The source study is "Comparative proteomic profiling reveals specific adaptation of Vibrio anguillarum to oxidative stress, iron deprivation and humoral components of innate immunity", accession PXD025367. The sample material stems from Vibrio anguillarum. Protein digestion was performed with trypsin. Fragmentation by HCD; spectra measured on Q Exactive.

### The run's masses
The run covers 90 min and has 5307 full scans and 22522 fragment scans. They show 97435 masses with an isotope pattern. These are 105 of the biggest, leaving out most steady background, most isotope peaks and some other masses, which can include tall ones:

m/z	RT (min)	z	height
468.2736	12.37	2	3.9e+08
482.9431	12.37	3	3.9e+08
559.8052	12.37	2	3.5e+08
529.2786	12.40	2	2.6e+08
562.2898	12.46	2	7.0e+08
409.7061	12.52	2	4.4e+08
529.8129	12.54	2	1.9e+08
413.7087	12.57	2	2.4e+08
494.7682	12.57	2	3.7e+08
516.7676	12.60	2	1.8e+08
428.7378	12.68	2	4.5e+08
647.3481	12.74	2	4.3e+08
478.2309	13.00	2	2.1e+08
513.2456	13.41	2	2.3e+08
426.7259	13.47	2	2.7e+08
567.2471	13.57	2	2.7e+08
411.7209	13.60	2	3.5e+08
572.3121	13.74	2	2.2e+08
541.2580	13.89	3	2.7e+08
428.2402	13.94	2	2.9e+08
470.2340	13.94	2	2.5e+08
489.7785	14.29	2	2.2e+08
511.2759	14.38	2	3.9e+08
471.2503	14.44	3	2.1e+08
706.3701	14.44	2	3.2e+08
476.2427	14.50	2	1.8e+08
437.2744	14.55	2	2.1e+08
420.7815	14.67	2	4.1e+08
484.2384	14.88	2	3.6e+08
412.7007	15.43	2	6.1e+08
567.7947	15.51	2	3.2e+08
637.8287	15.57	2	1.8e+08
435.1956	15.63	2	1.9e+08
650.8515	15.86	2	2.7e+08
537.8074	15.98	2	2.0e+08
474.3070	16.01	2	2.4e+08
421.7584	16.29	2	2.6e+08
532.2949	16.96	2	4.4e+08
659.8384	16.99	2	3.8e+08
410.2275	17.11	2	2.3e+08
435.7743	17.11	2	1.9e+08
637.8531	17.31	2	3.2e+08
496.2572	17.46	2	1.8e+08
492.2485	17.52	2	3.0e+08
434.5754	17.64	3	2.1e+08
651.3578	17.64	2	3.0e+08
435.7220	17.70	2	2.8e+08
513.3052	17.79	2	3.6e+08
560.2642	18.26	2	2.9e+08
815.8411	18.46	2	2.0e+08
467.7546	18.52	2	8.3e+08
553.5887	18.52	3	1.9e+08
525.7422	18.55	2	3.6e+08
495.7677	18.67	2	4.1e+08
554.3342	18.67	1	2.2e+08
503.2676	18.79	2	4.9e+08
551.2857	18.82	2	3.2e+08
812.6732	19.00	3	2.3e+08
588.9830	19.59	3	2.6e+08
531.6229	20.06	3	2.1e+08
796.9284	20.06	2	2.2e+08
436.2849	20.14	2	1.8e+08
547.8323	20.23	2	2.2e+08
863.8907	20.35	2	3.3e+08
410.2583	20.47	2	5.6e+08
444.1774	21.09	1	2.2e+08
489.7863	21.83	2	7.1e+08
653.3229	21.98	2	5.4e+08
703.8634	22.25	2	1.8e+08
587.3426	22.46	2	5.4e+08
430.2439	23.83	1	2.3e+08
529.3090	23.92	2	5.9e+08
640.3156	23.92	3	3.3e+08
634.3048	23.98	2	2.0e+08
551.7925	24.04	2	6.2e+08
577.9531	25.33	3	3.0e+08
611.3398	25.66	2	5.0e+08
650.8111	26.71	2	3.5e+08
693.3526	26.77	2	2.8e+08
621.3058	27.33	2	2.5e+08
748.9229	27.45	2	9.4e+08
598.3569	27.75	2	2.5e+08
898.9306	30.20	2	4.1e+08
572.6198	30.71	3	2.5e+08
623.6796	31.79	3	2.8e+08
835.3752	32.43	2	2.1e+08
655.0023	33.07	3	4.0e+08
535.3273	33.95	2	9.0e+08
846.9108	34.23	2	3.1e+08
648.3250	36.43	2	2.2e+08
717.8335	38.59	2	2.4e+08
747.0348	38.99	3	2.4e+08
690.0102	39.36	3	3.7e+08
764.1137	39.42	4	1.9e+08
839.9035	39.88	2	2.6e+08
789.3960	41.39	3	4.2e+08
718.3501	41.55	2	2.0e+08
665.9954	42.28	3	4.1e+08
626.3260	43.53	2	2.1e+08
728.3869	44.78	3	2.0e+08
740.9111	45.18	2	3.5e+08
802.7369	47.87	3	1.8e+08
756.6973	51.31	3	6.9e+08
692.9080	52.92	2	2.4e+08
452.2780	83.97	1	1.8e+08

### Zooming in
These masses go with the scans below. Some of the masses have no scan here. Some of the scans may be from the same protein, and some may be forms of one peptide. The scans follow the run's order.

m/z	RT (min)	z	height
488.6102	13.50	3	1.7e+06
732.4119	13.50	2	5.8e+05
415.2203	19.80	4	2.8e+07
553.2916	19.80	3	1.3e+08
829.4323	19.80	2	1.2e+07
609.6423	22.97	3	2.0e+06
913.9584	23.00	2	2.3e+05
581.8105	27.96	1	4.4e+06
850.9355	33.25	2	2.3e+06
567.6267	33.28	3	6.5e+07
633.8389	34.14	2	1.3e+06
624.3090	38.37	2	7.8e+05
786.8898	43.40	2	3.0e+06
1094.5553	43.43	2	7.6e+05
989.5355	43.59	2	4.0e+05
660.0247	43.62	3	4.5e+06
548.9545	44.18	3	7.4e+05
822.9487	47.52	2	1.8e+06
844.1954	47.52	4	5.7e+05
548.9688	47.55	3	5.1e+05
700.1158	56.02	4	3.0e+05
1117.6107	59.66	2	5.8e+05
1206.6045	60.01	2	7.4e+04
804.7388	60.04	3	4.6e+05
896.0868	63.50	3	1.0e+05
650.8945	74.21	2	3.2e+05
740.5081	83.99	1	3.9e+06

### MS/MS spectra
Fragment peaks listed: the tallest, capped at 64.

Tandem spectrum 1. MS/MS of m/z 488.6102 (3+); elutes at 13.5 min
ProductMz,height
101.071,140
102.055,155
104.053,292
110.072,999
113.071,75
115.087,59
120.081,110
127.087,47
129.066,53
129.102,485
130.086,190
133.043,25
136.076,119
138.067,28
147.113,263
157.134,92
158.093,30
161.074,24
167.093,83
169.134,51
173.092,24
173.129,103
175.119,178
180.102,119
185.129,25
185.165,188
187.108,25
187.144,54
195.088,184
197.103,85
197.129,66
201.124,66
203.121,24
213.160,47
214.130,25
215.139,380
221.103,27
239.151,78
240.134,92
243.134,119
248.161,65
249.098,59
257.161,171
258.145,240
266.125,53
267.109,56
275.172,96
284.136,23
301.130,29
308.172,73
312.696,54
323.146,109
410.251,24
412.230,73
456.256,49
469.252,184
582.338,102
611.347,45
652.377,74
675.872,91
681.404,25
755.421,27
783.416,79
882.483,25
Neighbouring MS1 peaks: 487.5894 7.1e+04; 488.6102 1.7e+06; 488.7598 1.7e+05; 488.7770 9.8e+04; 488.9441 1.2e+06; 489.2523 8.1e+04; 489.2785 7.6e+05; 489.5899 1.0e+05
Call: LEGRPVMVIGHQK
Probability correct: 0.99
Annotation: imm H = 110.07 | y1-H2O = 129.10 | a2 = 215.14 | imm M = 104.05 | y1 = 147.11 | y2-NH3 = 258.15 | y1-NH3 = 130.09 | internal-VI-CO = 185.17 | internal-GH = 195.09 | y4 = 469.25 | y2-H2O = 257.16 | imm E = 102.06 | imm Q = 101.07 | b2 = 243.13 | internal-GHQ = 323.15 | y5 = 582.34 | y2 = 275.17 | y12(2+) = 675.87 | internal-GH-CO = 167.09 | b7 = 783.42 | b6 = 652.38 | y3 = 412.23 | internal-IGH = 308.17 | internal-PV = 197.13 | internal-HQ = 266.13 | internal-PV-CO = 169.13 | b4 = 456.26 | internal-VI = 213.16 | y11(2+) = 611.35 | a7 = 755.42 | internal-GR = 214.13 | y6 = 681.40 | b8 = 882.48 | internal-GRPV = 410.25

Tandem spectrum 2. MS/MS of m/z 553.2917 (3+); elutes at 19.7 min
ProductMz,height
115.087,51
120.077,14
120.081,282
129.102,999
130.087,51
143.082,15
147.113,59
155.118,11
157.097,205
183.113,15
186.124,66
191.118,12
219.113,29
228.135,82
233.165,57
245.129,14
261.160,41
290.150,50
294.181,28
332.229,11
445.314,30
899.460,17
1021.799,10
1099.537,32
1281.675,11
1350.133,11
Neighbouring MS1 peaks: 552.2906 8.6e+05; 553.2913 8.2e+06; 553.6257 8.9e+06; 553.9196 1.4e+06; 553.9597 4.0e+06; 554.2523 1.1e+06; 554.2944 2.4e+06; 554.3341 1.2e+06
Call: GVAAFLAEHSDDLGKK
Probability correct: 0.90
Annotation: a2 = 129.10 | imm F = 120.08 | b2 = 157.10 | b3 = 228.14 | internal-GK = 186.12 | y1 = 147.11 | internal-FL-CO = 233.17 | y1-NH3 = 130.09 | internal-AA-CO = 115.09 | internal-AAF = 290.15 | internal-FL = 261.16 | y10 = 1099.54 | y4 = 445.31 | internal-AF = 219.11 | y8 = 899.46 | internal-AA = 143.08 | internal-AF-CO = 191.12 | y3 = 332.23

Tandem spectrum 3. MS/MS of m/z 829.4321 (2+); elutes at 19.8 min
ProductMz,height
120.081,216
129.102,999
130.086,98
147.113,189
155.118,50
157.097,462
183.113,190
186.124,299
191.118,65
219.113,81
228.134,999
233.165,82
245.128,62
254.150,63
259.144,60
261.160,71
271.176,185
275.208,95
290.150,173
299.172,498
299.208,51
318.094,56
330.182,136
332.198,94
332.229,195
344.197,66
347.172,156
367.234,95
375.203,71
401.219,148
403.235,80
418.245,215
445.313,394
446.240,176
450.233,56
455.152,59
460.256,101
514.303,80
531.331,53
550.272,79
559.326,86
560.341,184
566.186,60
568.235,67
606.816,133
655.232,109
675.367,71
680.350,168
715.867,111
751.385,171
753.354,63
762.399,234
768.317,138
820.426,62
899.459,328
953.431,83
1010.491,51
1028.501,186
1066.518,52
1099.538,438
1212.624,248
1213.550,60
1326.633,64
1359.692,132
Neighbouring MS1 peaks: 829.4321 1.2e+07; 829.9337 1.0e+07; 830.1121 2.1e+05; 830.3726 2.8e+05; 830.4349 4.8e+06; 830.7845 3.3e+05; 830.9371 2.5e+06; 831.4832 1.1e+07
Same neutral mass as scan 2, at another charge and at about the same time. Recurring here: scan 2's b2, b3, y1, y3, y4, y8 and y10.
Call: GVAAFLAEHSDDLGKK
Probability correct: 0.99
Annotation: b3 = 228.13 | a2 = 129.10 | b4 = 299.17 | b2 = 157.10 | y10 = 1099.54 | y4 = 445.31 | y8 = 899.46 | internal-GK = 186.12 | y11 = 1212.62 | y7 = 762.40 | imm F = 120.08 | a5 = 418.25 | y3 = 332.23 | y1 = 147.11 | y9 = 1028.50 | a4 = 271.18 | y5 = 560.34 | b5 = 446.24 | internal-AAF = 290.15 | y14(2+) = 751.39 | y12(2+) = 680.35 | y11(2+) = 606.82 | y12 = 1359.69 | y13(2+) = 715.87 | y1-NH3 = 130.09 | y2 = 275.21 | internal-AFL = 332.20 | b6 = 559.33 | internal-FL-CO = 233.17 | internal-AF = 219.11 | internal-AAFL = 403.24 | y10(2+) = 550.27 | internal-FL = 261.16 | y6 = 675.37 | internal-AF-CO = 191.12 | b13 = 1326.63 | parent-H2O(2+) = 820.43 | b12 = 1213.55 | internal-HSDD = 455.15 | y8(2+) = 450.23 | internal-SDD = 318.09 | a6 = 531.33 | y9-H2O = 1010.49 | internal-LGK = 299.21

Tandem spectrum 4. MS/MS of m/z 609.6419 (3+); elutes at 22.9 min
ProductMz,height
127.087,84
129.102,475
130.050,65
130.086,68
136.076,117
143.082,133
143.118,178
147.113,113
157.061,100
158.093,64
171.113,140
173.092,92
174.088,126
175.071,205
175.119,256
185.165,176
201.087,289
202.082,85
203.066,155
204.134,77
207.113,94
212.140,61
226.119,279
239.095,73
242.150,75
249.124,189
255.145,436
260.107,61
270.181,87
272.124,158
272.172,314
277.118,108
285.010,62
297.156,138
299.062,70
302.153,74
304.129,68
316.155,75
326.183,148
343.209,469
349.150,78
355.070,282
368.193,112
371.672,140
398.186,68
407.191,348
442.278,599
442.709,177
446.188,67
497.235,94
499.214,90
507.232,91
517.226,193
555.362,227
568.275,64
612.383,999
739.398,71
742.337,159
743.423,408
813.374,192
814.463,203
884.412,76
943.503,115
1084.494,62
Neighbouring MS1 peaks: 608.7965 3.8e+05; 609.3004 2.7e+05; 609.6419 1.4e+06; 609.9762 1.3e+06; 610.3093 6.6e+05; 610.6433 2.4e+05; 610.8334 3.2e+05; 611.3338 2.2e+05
Call: DSDKAPQAAEAMGLVAPR
Probability correct: 0.99
Annotation: y6 = 612.38 | y4 = 442.28 | y3 = 343.21 | y2-NH3 = 255.15 | y7 = 743.42 | b8(2+) = 407.19 | y2 = 272.17 | internal-AE = 201.09 | internal-PQ = 226.12 | y1 = 175.12 | y5 = 555.36 | a2 = 175.07 | y8 = 814.46 | b5 = 517.23 | b8 = 813.37 | internal-GL-CO = 143.12 | b9(2+) = 442.71 | b7 = 742.34 | internal-AAE = 272.12 | b2 = 203.07 | y3-NH3 = 326.18 | internal-GL = 171.11 | b7(2+) = 371.67 | internal-APQ = 297.16 | internal-AA = 143.08 | y9 = 943.50 | internal-APQA = 368.19 | internal-PQAAE = 497.24 | internal-AE-CO = 173.09 | b10(2+) = 507.23 | b5-H2O = 499.21 | internal-GLV = 270.18 | b9 = 884.41 | internal-MGL = 302.15 | b8-H2O(2+) = 398.19 | b4 = 446.19 | y1-NH3 = 158.09 | internal-PQAAEA = 568.28 | b11 = 1084.49 | internal-AMG = 260.11

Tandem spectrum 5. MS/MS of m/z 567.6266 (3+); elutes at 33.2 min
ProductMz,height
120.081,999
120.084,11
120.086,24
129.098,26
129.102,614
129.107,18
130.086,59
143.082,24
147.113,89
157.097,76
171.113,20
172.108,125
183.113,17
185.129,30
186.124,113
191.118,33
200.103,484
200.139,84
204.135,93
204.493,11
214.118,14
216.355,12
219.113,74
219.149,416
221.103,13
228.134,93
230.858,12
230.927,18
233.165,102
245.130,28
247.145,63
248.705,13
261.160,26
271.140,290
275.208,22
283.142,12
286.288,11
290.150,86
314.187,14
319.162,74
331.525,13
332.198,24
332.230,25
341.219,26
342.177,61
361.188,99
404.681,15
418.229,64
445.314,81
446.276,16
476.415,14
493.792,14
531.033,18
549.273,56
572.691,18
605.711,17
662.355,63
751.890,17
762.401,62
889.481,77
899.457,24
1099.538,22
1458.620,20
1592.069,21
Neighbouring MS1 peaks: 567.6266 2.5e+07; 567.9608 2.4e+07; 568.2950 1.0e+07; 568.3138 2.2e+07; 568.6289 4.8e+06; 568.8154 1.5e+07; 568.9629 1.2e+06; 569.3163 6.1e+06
Relative to scan 2, this peptide measures about 43.00 Da heavier. Shared peaks include scan 2's y1, y3, y4, y8 and y10. Shifted by that mass: that scan's b2 to 200.10, b3 to 271.14.
Call: (carb)-GVAAFLAEHSDDLGKK
Probability correct: 0.85
Annotation: imm F = 120.08 | y1-H2O = 129.10 | b2 = 200.10 | b3 = 271.14 | a2 = 172.11 | internal-GK = 186.12 | internal-FL-CO = 233.17 | y1 = 147.11 | internal-AAF = 290.15 | y4 = 445.31 | internal-AF = 219.11 | y7 = 762.40 | b4 = 342.18 | y1-NH3 = 130.09 | internal-AF-CO = 191.12 | internal-LA = 185.13 | internal-FL = 261.16 | y3 = 332.23 | internal-AA = 143.08 | y8 = 899.46 | internal-AFL = 332.20 | y2 = 275.21 | y10 = 1099.54 | internal-VA = 171.11

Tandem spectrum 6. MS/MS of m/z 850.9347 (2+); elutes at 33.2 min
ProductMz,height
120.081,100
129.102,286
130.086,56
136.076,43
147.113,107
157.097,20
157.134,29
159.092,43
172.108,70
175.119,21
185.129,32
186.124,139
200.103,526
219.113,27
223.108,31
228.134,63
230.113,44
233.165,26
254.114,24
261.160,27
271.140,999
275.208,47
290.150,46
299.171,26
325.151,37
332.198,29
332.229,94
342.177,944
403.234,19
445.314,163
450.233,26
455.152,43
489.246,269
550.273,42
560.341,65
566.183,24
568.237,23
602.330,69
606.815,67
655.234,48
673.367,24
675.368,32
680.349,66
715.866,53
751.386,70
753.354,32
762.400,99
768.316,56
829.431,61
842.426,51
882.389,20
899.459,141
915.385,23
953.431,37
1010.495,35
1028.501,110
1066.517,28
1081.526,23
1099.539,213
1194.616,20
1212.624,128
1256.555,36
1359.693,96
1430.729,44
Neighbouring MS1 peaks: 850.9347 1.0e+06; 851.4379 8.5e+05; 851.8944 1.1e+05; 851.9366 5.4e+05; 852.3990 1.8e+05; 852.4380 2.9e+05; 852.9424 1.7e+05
Same neutral mass as scan 5, in a different charge state and at about the same time. The peaks in common include scan 5's b4, y1, y2, y3, y4, y7, y8 and y10.
Call: (carb)-GVAAFLAEHSDDLGKK
Probability correct: 0.90
Annotation: b3 = 271.14 | b4 = 342.18 | b2 = 200.10 | y1-H2O = 129.10 | b5 = 489.25 | y10 = 1099.54 | y4 = 445.31 | y8 = 899.46 | internal-GK = 186.12 | y11 = 1212.62 | y9 = 1028.50 | y1 = 147.11 | imm F = 120.08 | y7 = 762.40 | y12 = 1359.69 | y3 = 332.23 | a2 = 172.11 | y14(2+) = 751.39 | b6 = 602.33 | y11(2+) = 606.82 | y12(2+) = 680.35 | y5 = 560.34 | y1-NH3 = 130.09 | y13(2+) = 715.87 | parent-NH3(2+) = 842.43 | y2 = 275.21 | internal-AAF = 290.15 | y13 = 1430.73 | internal-HSDD = 455.15 | y10(2+) = 550.27 | b12 = 1256.56 | y9-H2O = 1010.50 | y6 = 675.37 | internal-LA = 185.13 | internal-LA-CO = 157.13 | internal-AFL = 332.20 | internal-FL = 261.16 | internal-AF = 219.11 | y8(2+) = 450.23 | internal-FL-CO = 233.17 | b7 = 673.37 | y10-H2O = 1081.53 | y11-H2O = 1194.62 | internal-AAFL = 403.23

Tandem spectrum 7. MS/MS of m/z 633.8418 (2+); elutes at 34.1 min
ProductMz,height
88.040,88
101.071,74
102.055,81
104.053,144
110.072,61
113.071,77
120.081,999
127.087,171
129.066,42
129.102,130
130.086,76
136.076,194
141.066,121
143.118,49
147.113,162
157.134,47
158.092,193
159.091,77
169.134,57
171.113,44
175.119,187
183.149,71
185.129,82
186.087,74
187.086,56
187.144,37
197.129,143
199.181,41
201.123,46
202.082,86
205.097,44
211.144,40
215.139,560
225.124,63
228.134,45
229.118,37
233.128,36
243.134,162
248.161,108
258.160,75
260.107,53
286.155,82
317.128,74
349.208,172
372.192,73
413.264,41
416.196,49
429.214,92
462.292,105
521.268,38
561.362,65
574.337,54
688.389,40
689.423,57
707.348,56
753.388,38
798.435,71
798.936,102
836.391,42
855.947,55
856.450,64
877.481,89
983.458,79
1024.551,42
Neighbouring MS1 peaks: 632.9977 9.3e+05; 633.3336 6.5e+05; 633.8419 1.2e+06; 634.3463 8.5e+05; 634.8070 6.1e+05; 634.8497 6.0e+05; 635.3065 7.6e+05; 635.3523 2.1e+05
Call: ELFGMQVITTK
Probability correct: 0.99
Annotation: imm F = 120.08 | a2 = 215.14 | y3 = 349.21 | b2 = 243.13 | y1 = 147.11 | imm M = 104.05 | y1-H2O = 129.10 | y2 = 248.16 | y4 = 462.29 | b4-H2O = 429.21 | y8 = 877.48 | a1 = 102.06 | y1-NH3 = 130.09 | imm Q = 101.07 | internal-GMQ = 317.13 | b3-H2O = 372.19 | y5 = 561.36 | b2-H2O = 225.12 | y6 = 689.42 | internal-MQ = 260.11 | internal-GMQV = 416.20 | internal-QV = 228.13 | internal-FG = 205.10 | y9 = 1024.55

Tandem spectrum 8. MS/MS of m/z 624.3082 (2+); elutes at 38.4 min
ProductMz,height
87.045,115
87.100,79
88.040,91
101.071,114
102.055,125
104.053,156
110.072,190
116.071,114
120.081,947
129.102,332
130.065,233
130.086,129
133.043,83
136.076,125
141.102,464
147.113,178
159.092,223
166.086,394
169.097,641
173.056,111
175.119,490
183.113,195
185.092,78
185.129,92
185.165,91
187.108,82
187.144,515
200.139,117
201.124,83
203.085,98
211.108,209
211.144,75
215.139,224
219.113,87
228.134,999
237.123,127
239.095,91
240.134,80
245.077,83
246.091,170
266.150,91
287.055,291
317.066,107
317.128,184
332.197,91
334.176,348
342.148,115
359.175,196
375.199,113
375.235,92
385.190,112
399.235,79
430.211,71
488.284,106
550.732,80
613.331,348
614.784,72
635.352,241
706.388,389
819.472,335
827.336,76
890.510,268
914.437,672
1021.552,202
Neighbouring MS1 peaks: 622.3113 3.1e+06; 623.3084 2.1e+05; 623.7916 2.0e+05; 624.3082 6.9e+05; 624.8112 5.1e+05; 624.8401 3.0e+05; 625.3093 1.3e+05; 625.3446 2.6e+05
Call: RIEVDWDPAF
Probability correct: 0.99
Annotation: imm F = 120.08 | b7 = 914.44 | y1 = 166.09 | y3 = 334.18 | b5 = 613.33 | imm W = 159.09 | y2 = 237.12 | imm E = 102.06 | imm D = 88.04 | y2-H2O = 219.11 | b3 = 399.24
Probable co-eluting peptide: INMALAFIAER/2 at m/z 624.84, with y1 = 175.12 | b2 = 228.13 | b3 = 359.18 | y3 = 375.20 | b4 = 430.21 | y4 = 488.28 | y5 = 635.35 | y6 = 706.39 | y7 = 819.47 | y8 = 890.51 | y9 = 1021.55

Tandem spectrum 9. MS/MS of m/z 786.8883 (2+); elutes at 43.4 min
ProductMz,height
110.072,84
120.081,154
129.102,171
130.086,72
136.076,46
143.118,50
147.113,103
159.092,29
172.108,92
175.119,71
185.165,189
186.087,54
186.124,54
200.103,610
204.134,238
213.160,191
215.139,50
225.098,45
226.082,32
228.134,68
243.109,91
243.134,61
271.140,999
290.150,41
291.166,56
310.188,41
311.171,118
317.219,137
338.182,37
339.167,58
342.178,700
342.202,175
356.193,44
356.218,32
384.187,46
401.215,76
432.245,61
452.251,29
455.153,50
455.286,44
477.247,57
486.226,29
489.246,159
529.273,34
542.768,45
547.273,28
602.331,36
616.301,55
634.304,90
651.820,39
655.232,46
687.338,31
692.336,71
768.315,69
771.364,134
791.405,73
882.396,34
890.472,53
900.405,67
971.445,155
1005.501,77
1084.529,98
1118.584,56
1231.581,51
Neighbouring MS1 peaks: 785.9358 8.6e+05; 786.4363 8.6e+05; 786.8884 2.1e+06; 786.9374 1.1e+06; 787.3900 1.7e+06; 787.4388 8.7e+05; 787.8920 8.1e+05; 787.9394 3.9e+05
Against scan 6, the neutral mass is about 128.09 Da lighter. The peaks in common include scan 6's b2, b3, b4, b5, b6 and y1. Moved by the same mass: scan 6's y3 to 204.13 (y2 here), y4 to 317.22 (y3 here), y5 to 432.25 (y4 here), y6 to 547.27 (y5 here), y7 to 634.30 (y6 here).
Call: (carb)-GVAAFLAEHSDDLGK
Probability correct: 0.90
Annotation: b3 = 271.14 | b4 = 342.18 | b2 = 200.10 | y2 = 204.13 | y1-H2O = 129.10 | b5 = 489.25 | y9 = 971.45 | imm F = 120.08 | y3 = 317.22 | y7 = 771.36 | y1 = 147.11 | y10 = 1084.53 | a2 = 172.11 | y6 = 634.30 | imm H = 110.07 | y1-NH3 = 130.09 | y8 = 900.41 | y4 = 432.25 | y11(2+) = 616.30 | y2-H2O = 186.12 | internal-HSDD = 455.15 | y10(2+) = 542.77 | internal-HS = 225.10 | internal-AAF = 290.15 | y12(2+) = 651.82 | b6 = 602.33 | y8-H2O = 882.40 | y13(2+) = 687.34 | y9(2+) = 486.23 | y5 = 547.27

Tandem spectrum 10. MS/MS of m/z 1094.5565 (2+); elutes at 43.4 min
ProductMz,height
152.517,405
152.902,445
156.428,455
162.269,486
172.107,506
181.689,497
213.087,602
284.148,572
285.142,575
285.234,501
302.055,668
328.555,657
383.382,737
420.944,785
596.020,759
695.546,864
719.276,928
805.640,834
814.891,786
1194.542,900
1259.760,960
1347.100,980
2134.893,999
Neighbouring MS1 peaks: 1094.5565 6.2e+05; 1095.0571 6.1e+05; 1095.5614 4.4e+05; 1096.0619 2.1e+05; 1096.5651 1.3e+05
Call: not identified

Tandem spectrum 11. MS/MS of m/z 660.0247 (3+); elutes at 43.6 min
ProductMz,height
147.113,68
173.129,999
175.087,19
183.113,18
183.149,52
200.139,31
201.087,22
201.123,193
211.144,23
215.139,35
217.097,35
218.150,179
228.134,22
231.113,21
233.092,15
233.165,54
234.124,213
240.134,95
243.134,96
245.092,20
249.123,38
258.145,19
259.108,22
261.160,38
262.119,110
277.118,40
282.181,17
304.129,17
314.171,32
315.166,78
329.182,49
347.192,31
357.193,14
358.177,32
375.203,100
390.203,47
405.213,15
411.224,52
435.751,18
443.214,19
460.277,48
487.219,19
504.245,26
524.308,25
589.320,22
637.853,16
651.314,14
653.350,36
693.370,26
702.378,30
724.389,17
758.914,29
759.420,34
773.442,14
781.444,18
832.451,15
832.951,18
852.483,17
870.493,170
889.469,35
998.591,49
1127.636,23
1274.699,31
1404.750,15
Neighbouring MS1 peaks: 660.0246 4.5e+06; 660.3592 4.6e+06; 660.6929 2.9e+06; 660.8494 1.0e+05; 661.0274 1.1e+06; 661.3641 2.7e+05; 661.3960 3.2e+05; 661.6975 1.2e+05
Call: SLNFLEFEKPIAELEAK
Probability correct: 0.99
Annotation: a2 = 173.13 | internal-NF-CO = 234.12 | b2 = 201.12 | y2 = 218.15 | y8 = 870.49 | internal-NF = 262.12 | internal-LNF = 375.20 | internal-LE = 243.13 | internal-EK-H2O = 240.13 | b3 = 315.17 | y1 = 147.11 | internal-FL-CO = 233.17 | internal-PI-CO = 183.15 | internal-PIAE = 411.22 | y9 = 998.59 | y3-H2O = 329.18 | y4 = 460.28 | internal-FLE = 390.20 | internal-EF = 277.12 | internal-FL = 261.16 | internal-EF-CO = 249.12 | internal-PIAELE = 653.35 | y15(2+) = 889.47 | internal-LE-CO = 215.14 | y13(2+) M+1 = 759.42 | internal-IAE = 314.17 | y2-H2O = 200.14 | y3 = 347.19 | y11 = 1274.70 | y12(2+) = 702.38 | y13(2+) = 758.91 | internal-NFLE = 504.25 | y12-H2O(2+) = 693.37 | internal-PIAEL = 524.31 | y10 = 1127.64 | internal-PI = 211.14 | internal-EF-H2O = 259.11 | y5 = 589.32 | internal-LN = 228.13 | internal-AE = 201.09 | internal-EK = 258.15 | internal-AELE = 443.21 | y14(2+) M+1 = 832.95 | b2-H2O = 183.11 | y8(2+) = 435.75 | y8-H2O = 852.48 | internal-PIA = 282.18 | y11(2+) = 637.85 | internal-FEK = 405.21 | y14(2+) = 832.45 | y7 = 773.44

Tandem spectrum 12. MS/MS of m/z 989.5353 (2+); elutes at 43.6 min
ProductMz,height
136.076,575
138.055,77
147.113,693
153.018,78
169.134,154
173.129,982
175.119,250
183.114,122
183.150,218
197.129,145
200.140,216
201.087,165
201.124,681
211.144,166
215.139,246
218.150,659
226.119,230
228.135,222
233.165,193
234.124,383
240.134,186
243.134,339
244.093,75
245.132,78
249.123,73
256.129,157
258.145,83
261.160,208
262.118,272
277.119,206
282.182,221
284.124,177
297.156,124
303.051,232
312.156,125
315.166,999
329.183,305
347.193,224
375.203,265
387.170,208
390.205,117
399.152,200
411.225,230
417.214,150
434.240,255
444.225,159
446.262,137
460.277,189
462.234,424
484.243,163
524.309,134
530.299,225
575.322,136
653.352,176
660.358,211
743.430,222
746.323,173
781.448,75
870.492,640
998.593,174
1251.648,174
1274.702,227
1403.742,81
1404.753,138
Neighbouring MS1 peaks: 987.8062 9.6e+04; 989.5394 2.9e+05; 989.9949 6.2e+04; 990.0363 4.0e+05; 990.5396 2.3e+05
The same neutral mass as scan 11, at another charge and at about the same time. Recurring here: that scan's b3, y1, y2, y3, y4, y8, y9 and y11.
Call: SLNFLEFEKPIAELEAK
Probability correct: 0.99
Annotation: b3 = 315.17 | a2 = 173.13 | y1 = 147.11 | b2 = 201.12 | y2 = 218.15 | y8 = 870.49 | b4 = 462.23 | internal-NF-CO = 234.12 | internal-LE = 243.13 | y3-H2O = 329.18 | internal-NF = 262.12 | internal-LNF = 375.20 | a4 = 434.24 | internal-LE-CO = 215.14 | internal-PIAE = 411.23 | y11 = 1274.70 | y3 = 347.19 | internal-LN = 228.14 | internal-PIA = 282.18 | internal-PI-CO = 183.15 | y2-H2O = 200.14 | y6 = 660.36 | internal-FL = 261.16 | internal-EF = 277.12 | internal-FL-CO = 233.17 | y4 = 460.28 | internal-EK-H2O = 240.13 | internal-PIAELE = 653.35 | y9 = 998.59 | internal-PI = 211.14 | internal-AE = 201.09 | b4-H2O = 444.23 | y12 M+1 = 1404.75 | b5 = 575.32 | internal-PIAEL = 524.31 | b3-H2O = 297.16 | b2-H2O = 183.11 | internal-FLE = 390.21 | internal-EK = 258.15 | y12 = 1403.74 | internal-EF-CO = 249.12

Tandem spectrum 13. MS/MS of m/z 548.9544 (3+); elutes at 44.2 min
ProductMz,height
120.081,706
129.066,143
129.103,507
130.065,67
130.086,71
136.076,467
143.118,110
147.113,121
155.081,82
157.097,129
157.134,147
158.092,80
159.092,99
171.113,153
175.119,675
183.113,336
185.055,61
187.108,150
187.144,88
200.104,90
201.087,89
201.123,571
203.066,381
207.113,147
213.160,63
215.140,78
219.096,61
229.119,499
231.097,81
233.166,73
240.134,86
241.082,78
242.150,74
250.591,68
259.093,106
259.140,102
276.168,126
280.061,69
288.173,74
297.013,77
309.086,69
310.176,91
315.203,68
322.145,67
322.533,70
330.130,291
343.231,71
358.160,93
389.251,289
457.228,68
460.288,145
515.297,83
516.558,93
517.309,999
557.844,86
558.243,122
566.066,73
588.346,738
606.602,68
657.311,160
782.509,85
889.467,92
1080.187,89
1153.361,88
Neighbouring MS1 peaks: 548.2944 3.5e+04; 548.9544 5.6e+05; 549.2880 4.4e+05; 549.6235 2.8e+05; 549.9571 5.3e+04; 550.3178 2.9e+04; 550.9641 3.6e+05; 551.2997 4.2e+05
Call: EVVEEAVSDVAGALTR
Probability correct: 0.99
Annotation: y5 = 517.31 | y6 = 588.35 | y1 = 175.12 | a2 = 201.12 | b2 = 229.12 | internal-SD = 203.07 | internal-EEA = 330.13 | y3 = 389.25 | b6 = 657.31 | internal-AV = 171.11 | internal-VS = 187.11 | y4 = 460.29 | internal-AG = 129.07 | y2 = 276.17 | internal-AV-CO = 143.12 | internal-EE = 259.09 | y2-NH3 = 259.14 | internal-VEE = 358.16 | y9 = 889.47 | b3-H2O = 310.18 | internal-AGA = 200.10 | internal-EA = 201.09 | internal-LT-CO = 187.14 | internal-EE-CO = 231.10 | y1-NH3 = 158.09 | internal-EE-H2O = 241.08 | internal-LT = 215.14 | internal-GAL = 242.15 | b4 = 457.23 | internal-SD-H2O = 185.06

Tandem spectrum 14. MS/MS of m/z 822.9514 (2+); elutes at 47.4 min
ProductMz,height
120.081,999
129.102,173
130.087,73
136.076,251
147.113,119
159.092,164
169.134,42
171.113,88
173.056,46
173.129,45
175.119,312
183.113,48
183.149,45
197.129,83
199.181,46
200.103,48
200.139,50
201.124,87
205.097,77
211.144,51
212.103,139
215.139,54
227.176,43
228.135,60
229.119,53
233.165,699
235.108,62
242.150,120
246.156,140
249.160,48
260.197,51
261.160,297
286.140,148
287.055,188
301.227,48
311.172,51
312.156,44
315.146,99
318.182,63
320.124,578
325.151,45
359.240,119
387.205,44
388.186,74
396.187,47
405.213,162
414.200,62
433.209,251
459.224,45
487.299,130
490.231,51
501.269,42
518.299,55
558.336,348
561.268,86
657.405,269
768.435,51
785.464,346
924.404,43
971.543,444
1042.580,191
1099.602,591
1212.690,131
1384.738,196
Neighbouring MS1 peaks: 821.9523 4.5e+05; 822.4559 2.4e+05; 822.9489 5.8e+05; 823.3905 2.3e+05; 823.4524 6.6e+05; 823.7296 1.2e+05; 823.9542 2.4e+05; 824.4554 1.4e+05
Call: IFGDLGAWQVAQLAR
Probability correct: 0.99
Annotation: imm F = 120.08 | a2 = 233.17 | y10 = 1099.60 | internal-FGD = 320.12 | y8 = 971.54 | y5 = 558.34 | y7 = 785.46 | y1 = 175.12 | b2 = 261.16 | y6 = 657.41 | b4 = 433.21 | y13 = 1384.74 | y9 = 1042.58 | imm W = 159.09 | a4 = 405.21 | internal-GDL = 286.14 | y2 = 246.16 | y11 = 1212.69 | y4 = 487.30 | internal-QL = 242.15 | y3 = 359.24 | internal-WQ = 315.15 | internal-LG = 171.11 | internal-DL-CO = 201.12 | internal-FG = 205.10 | b3 = 318.18 | internal-QV = 228.14 | internal-DL = 229.12 | y7-NH3 = 768.44 | internal-QV-CO = 200.14 | internal-AQ = 200.10 | internal-GD = 173.06

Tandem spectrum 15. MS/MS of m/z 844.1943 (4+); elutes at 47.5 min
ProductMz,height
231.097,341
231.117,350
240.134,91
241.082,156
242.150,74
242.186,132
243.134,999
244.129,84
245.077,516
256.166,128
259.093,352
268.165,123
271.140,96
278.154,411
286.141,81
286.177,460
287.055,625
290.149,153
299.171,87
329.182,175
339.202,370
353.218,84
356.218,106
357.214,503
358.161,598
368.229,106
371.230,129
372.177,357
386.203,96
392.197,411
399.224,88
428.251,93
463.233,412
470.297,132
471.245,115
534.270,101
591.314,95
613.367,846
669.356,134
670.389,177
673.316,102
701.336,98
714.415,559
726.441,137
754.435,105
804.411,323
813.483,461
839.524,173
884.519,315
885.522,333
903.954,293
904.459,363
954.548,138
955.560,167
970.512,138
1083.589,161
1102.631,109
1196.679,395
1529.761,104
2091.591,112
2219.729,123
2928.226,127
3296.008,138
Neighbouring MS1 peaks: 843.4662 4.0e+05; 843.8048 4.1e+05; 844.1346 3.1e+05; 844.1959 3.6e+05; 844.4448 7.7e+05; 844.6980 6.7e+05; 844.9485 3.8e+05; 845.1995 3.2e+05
Call: LKELELIDEIIEEPLGGAHRDPIQMAANMK
Probability correct: 0.90
Annotation: internal-IDE = 358.16 | y4 = 463.23 | y2 = 278.15 | y3 = 392.20 | b10 = 1196.68 | internal-PIQ = 339.20 | y17(2+) M+1 = 904.46 | internal-ELE = 372.18 | y17(2+) = 903.95 | b7 = 839.52 | b9 = 1083.59 | b8 = 954.55 | b6 = 726.44 | b2 = 242.19 | b3 = 371.23 | internal-PLG = 268.17 | internal-ELID = 471.25 | internal-LEL = 356.22 | y5 = 534.27 | internal-LGGA = 299.17 | b3-H2O = 353.22
Probable co-eluting peptide: TIAAIAAGDKEAATAAFAAVTPILDR/3 at m/z 843.46, with b3 = 286.18 | b4 = 357.21 | b5 = 470.30 | y5 = 613.37 | y6 = 714.42 | y7 = 813.48 | y8 = 884.52 | y9 = 955.56 | y10 = 1102.63

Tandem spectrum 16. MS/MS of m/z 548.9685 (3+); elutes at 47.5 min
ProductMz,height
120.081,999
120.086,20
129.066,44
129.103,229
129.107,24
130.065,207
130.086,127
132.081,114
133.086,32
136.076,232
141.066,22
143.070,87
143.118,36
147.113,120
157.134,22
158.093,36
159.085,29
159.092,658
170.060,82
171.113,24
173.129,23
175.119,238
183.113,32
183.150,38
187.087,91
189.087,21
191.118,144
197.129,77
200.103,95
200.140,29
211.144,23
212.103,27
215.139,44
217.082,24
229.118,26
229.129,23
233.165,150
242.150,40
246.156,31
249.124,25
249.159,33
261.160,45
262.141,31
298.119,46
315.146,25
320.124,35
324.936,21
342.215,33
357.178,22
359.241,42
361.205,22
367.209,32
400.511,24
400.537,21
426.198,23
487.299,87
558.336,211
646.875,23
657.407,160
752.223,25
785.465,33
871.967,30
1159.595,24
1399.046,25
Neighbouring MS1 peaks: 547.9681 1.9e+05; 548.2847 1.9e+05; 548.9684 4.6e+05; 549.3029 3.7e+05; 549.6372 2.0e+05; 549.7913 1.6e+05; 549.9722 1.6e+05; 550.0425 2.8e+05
The same neutral mass as scan 14, in a different charge state and at about the same time. The peaks in common include scan 14's b2, y1, y2, y3, y4, y5, y6 and y7.
Call: IFGDLGAWQVAQLAR
Probability correct: 0.99
Annotation: imm F = 120.08 | imm W = 159.09 | y1 = 175.12 | y5 = 558.34 | y6 = 657.41 | a2 = 233.17 | internal-AQ = 200.10 | y4 = 487.30 | b2 = 261.16 | internal-GA = 129.07 | y3 = 359.24 | internal-QL = 242.15 | internal-LG-CO = 143.12 | y1-NH3 = 158.09 | internal-FGD = 320.12 | y7 = 785.47 | y3-NH3 = 342.22 | y2 = 246.16 | internal-DL = 229.12 | internal-WQ = 315.15 | internal-LG = 171.11 | y2-NH3 = 229.13 | internal-DLGA = 357.18

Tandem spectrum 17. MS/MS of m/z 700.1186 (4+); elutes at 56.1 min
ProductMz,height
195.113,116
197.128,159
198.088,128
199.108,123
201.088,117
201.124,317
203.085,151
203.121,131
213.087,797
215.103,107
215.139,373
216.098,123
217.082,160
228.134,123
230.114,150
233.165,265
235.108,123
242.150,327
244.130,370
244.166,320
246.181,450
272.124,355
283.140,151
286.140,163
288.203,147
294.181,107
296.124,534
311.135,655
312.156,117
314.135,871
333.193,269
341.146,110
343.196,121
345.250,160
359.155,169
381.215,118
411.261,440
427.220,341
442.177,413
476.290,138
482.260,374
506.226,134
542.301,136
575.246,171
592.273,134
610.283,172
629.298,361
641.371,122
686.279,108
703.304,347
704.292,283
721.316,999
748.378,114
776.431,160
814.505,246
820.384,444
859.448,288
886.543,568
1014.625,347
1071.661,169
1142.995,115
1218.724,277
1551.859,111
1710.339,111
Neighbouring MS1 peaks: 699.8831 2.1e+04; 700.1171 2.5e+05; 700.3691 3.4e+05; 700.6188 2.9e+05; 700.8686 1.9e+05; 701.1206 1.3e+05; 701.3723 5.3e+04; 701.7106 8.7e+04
Call: KDDFSQVPDTLMAMFGKPTLVMVVK
Probability correct: 0.99
Annotation: b6 = 721.32 | internal-PDT = 314.14 | y8 = 886.54 | internal-PDT-H2O = 296.12 | y2 = 246.18 | b7 = 820.38 | internal-PTLV = 411.26 | b2 = 244.13 | internal-PDTLMA = 629.30 | b6-H2O = 703.30 | internal-PDTL = 427.22 | b6-NH3 = 704.29 | y11 = 1218.72 | internal-FGK = 333.19 | b5-H2O = 575.25 | y10 = 1071.66 | b3 = 359.16 | y3 = 345.25 | y14(2+) = 776.43 | y4 = 476.29 | internal-PTLVM = 542.30 | b4 = 506.23 | internal-PTLVMV = 641.37 | internal-VPD = 312.16 | y14 = 1551.86 | b3-H2O = 341.15

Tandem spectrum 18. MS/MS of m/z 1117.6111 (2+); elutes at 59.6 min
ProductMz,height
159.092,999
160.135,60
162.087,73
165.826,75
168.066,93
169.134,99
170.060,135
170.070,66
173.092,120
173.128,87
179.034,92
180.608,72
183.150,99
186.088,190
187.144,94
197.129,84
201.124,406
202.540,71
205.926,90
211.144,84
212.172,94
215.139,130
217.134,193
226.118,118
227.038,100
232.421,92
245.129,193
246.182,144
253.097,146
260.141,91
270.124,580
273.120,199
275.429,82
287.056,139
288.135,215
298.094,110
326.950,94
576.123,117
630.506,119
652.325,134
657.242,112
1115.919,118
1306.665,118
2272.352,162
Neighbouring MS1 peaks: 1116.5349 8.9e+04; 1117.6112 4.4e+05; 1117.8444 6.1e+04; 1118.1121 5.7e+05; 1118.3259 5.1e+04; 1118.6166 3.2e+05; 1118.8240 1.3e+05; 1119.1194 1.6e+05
Call: no confident match

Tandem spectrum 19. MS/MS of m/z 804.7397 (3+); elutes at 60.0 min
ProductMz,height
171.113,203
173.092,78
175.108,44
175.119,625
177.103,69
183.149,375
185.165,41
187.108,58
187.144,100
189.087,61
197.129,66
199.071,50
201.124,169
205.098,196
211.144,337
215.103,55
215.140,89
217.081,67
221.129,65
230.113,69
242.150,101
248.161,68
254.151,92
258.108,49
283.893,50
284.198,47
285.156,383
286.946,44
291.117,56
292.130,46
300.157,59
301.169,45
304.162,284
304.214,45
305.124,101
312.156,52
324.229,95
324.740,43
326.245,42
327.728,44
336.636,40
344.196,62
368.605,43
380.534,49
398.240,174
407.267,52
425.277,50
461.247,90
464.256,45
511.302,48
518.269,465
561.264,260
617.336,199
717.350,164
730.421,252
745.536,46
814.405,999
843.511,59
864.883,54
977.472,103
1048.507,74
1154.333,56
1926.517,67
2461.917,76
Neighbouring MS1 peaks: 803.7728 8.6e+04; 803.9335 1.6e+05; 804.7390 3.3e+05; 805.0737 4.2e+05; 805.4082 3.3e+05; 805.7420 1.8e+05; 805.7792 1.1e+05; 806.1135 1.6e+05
Call: FGMPIITFIDTAGAYPGVGAEER
Probability correct: 0.90
Annotation: y8 = 814.41 | y1 = 175.12 | internal-GVGA = 285.16 | y2 = 304.16 | y5 = 561.26 | b2 = 205.10 | y7 = 717.35 | y9 = 977.47 | internal-PII = 324.23 | internal-PGV = 254.15 | y10 = 1048.51 | internal-TAG = 230.11 | a2 = 177.10 | internal-PIIT = 425.28 | internal-GAE = 258.11 | internal-GAY = 292.13

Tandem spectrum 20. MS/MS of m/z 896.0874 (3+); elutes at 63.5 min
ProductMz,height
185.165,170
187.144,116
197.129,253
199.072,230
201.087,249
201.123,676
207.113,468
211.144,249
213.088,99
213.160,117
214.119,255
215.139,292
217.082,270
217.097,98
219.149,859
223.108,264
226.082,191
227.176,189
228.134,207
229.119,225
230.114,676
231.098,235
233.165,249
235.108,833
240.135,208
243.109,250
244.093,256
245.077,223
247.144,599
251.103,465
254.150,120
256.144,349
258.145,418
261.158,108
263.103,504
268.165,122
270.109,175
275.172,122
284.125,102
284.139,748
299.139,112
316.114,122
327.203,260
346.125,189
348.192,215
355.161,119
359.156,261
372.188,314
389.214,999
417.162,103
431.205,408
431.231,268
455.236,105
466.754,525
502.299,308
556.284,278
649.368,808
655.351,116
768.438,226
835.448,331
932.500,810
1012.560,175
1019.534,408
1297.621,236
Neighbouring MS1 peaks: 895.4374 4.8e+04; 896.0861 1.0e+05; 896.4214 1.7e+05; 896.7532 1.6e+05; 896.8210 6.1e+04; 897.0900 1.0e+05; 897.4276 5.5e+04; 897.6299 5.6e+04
Call: VFSYTDEAESIFDYSPWFINQK
Probability correct: 0.90
Annotation: y3 = 389.21 | a2 = 219.15 | y7 = 932.50 | y5 = 649.37 | b2 = 247.14 | y7(2+) = 466.75 | y2-NH3 = 258.15 | y8 = 1019.53 | y6 = 835.45 | y3-NH3 = 372.19 | y4 = 502.30 | y10 = 1297.62 | internal-SIF = 348.19 | internal-TDE = 346.13 | y2 = 275.17 | internal-DEA = 316.11 | internal-TDEA = 417.16

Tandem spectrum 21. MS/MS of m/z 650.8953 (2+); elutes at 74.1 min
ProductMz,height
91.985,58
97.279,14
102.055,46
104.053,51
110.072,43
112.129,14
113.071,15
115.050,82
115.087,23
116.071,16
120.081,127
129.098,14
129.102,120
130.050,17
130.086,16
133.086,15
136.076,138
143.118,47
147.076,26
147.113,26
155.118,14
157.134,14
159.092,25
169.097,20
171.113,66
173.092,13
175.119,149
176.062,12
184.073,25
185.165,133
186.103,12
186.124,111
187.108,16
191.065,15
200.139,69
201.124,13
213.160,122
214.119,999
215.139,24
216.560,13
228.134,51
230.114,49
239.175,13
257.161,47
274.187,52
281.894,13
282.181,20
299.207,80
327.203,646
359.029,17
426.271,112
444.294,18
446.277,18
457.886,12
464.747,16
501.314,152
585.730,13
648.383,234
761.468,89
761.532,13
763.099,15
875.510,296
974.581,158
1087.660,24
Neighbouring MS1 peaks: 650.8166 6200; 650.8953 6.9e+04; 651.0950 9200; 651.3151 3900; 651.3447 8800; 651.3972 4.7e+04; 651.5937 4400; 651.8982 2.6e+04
Call: (carb)-AVLVNIFGGIVR
Probability correct: 0.90
Annotation: b2 = 214.12 | b3 = 327.20 | y8 = 875.51 | y6 = 648.38 | y9 = 974.58 | y5 = 501.31 | y1 = 175.12 | internal-VL-CO = 185.17 | imm F = 120.08 | internal-VL = 213.16 | b4 = 426.27 | a2 = 186.12 | y7 = 761.47 | b1 = 115.05 | a3 = 299.21 | internal-NI-CO = 200.14 | internal-GI = 171.11 | y2 = 274.19 | internal-NI = 228.13 | internal-GI-CO = 143.12 | y2-NH3 = 257.16 | y10 = 1087.66 | y4 = 444.29

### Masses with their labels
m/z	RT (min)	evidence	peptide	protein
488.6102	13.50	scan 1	LEGRPVMVIGHQK	accA
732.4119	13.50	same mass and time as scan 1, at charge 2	LEGRPVMVIGHQK	accA
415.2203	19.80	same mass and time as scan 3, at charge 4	GVAAFLAEHSDDLGKK	Thioredoxin peroxidase (A0A191W1Y9)
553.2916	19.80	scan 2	GVAAFLAEHSDDLGKK	Thioredoxin peroxidase (A0A191W1Y9)
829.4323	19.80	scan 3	GVAAFLAEHSDDLGKK	Thioredoxin peroxidase (A0A191W1Y9)
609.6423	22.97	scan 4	DSDKAPQAAEAMGLVAPR	accA
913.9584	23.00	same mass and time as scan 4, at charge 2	DSDKAPQAAEAMGLVAPR	accA
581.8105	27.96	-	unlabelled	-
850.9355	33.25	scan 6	(carb)-GVAAFLAEHSDDLGKK	Thioredoxin peroxidase (A0A191W1Y9)
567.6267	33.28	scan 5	(carb)-GVAAFLAEHSDDLGKK	Thioredoxin peroxidase (A0A191W1Y9)
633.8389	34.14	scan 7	ELFGMQVITTK	rimM
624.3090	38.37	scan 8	RIEVDWDPAF	rimM
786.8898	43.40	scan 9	(carb)-GVAAFLAEHSDDLGK	Thioredoxin peroxidase (A0A191W1Y9)
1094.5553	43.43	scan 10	unlabelled	-
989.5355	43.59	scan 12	SLNFLEFEKPIAELEAK	accA
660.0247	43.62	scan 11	SLNFLEFEKPIAELEAK	accA
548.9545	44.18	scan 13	EVVEEAVSDVAGALTR	ettA
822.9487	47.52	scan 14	IFGDLGAWQVAQLAR	accA
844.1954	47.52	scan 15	LKELELIDEIIEEPLGGAHRDPIQMAANMK	accA
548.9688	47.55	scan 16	IFGDLGAWQVAQLAR	accA
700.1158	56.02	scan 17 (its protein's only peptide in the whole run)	KDDFSQVPDTLMAMFGKPTLVMVVK	YcgL domain-containing protein (A0A289GBD1) (rests on one peptide)
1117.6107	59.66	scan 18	unlabelled	-
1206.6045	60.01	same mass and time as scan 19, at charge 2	FGMPIITFIDTAGAYPGVGAEER	accA
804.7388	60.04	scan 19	FGMPIITFIDTAGAYPGVGAEER	accA
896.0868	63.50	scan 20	VFSYTDEAESIFDYSPWFINQK	rimM
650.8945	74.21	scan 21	(carb)-AVLVNIFGGIVR	sucC
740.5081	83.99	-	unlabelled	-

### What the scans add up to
- Scans 1, 4, 11, 12, 14, 15, 16 and 19: 6 peptides of Acetyl-coenzyme A carboxylase carboxyl transferase subunit alpha (accA, A0ABR9Z1X1). These scans cover residues 2-18, 54-68, 108-120, 153-175 and 240-287 of its 319 residues.
- Scans 2, 3, 5, 6 and 9: 2 peptides of Thioredoxin peroxidase (DYL72_11195, A0A191W1Y9). These scans cover residues 188-203 of its 203 residues.
- Scans 7, 8 and 20: 3 peptides of Ribosome maturation factor RimM (rimM, A0A191W1J4). These scans cover residues 33-54, 112-122 and 175-184 of its 184 residues.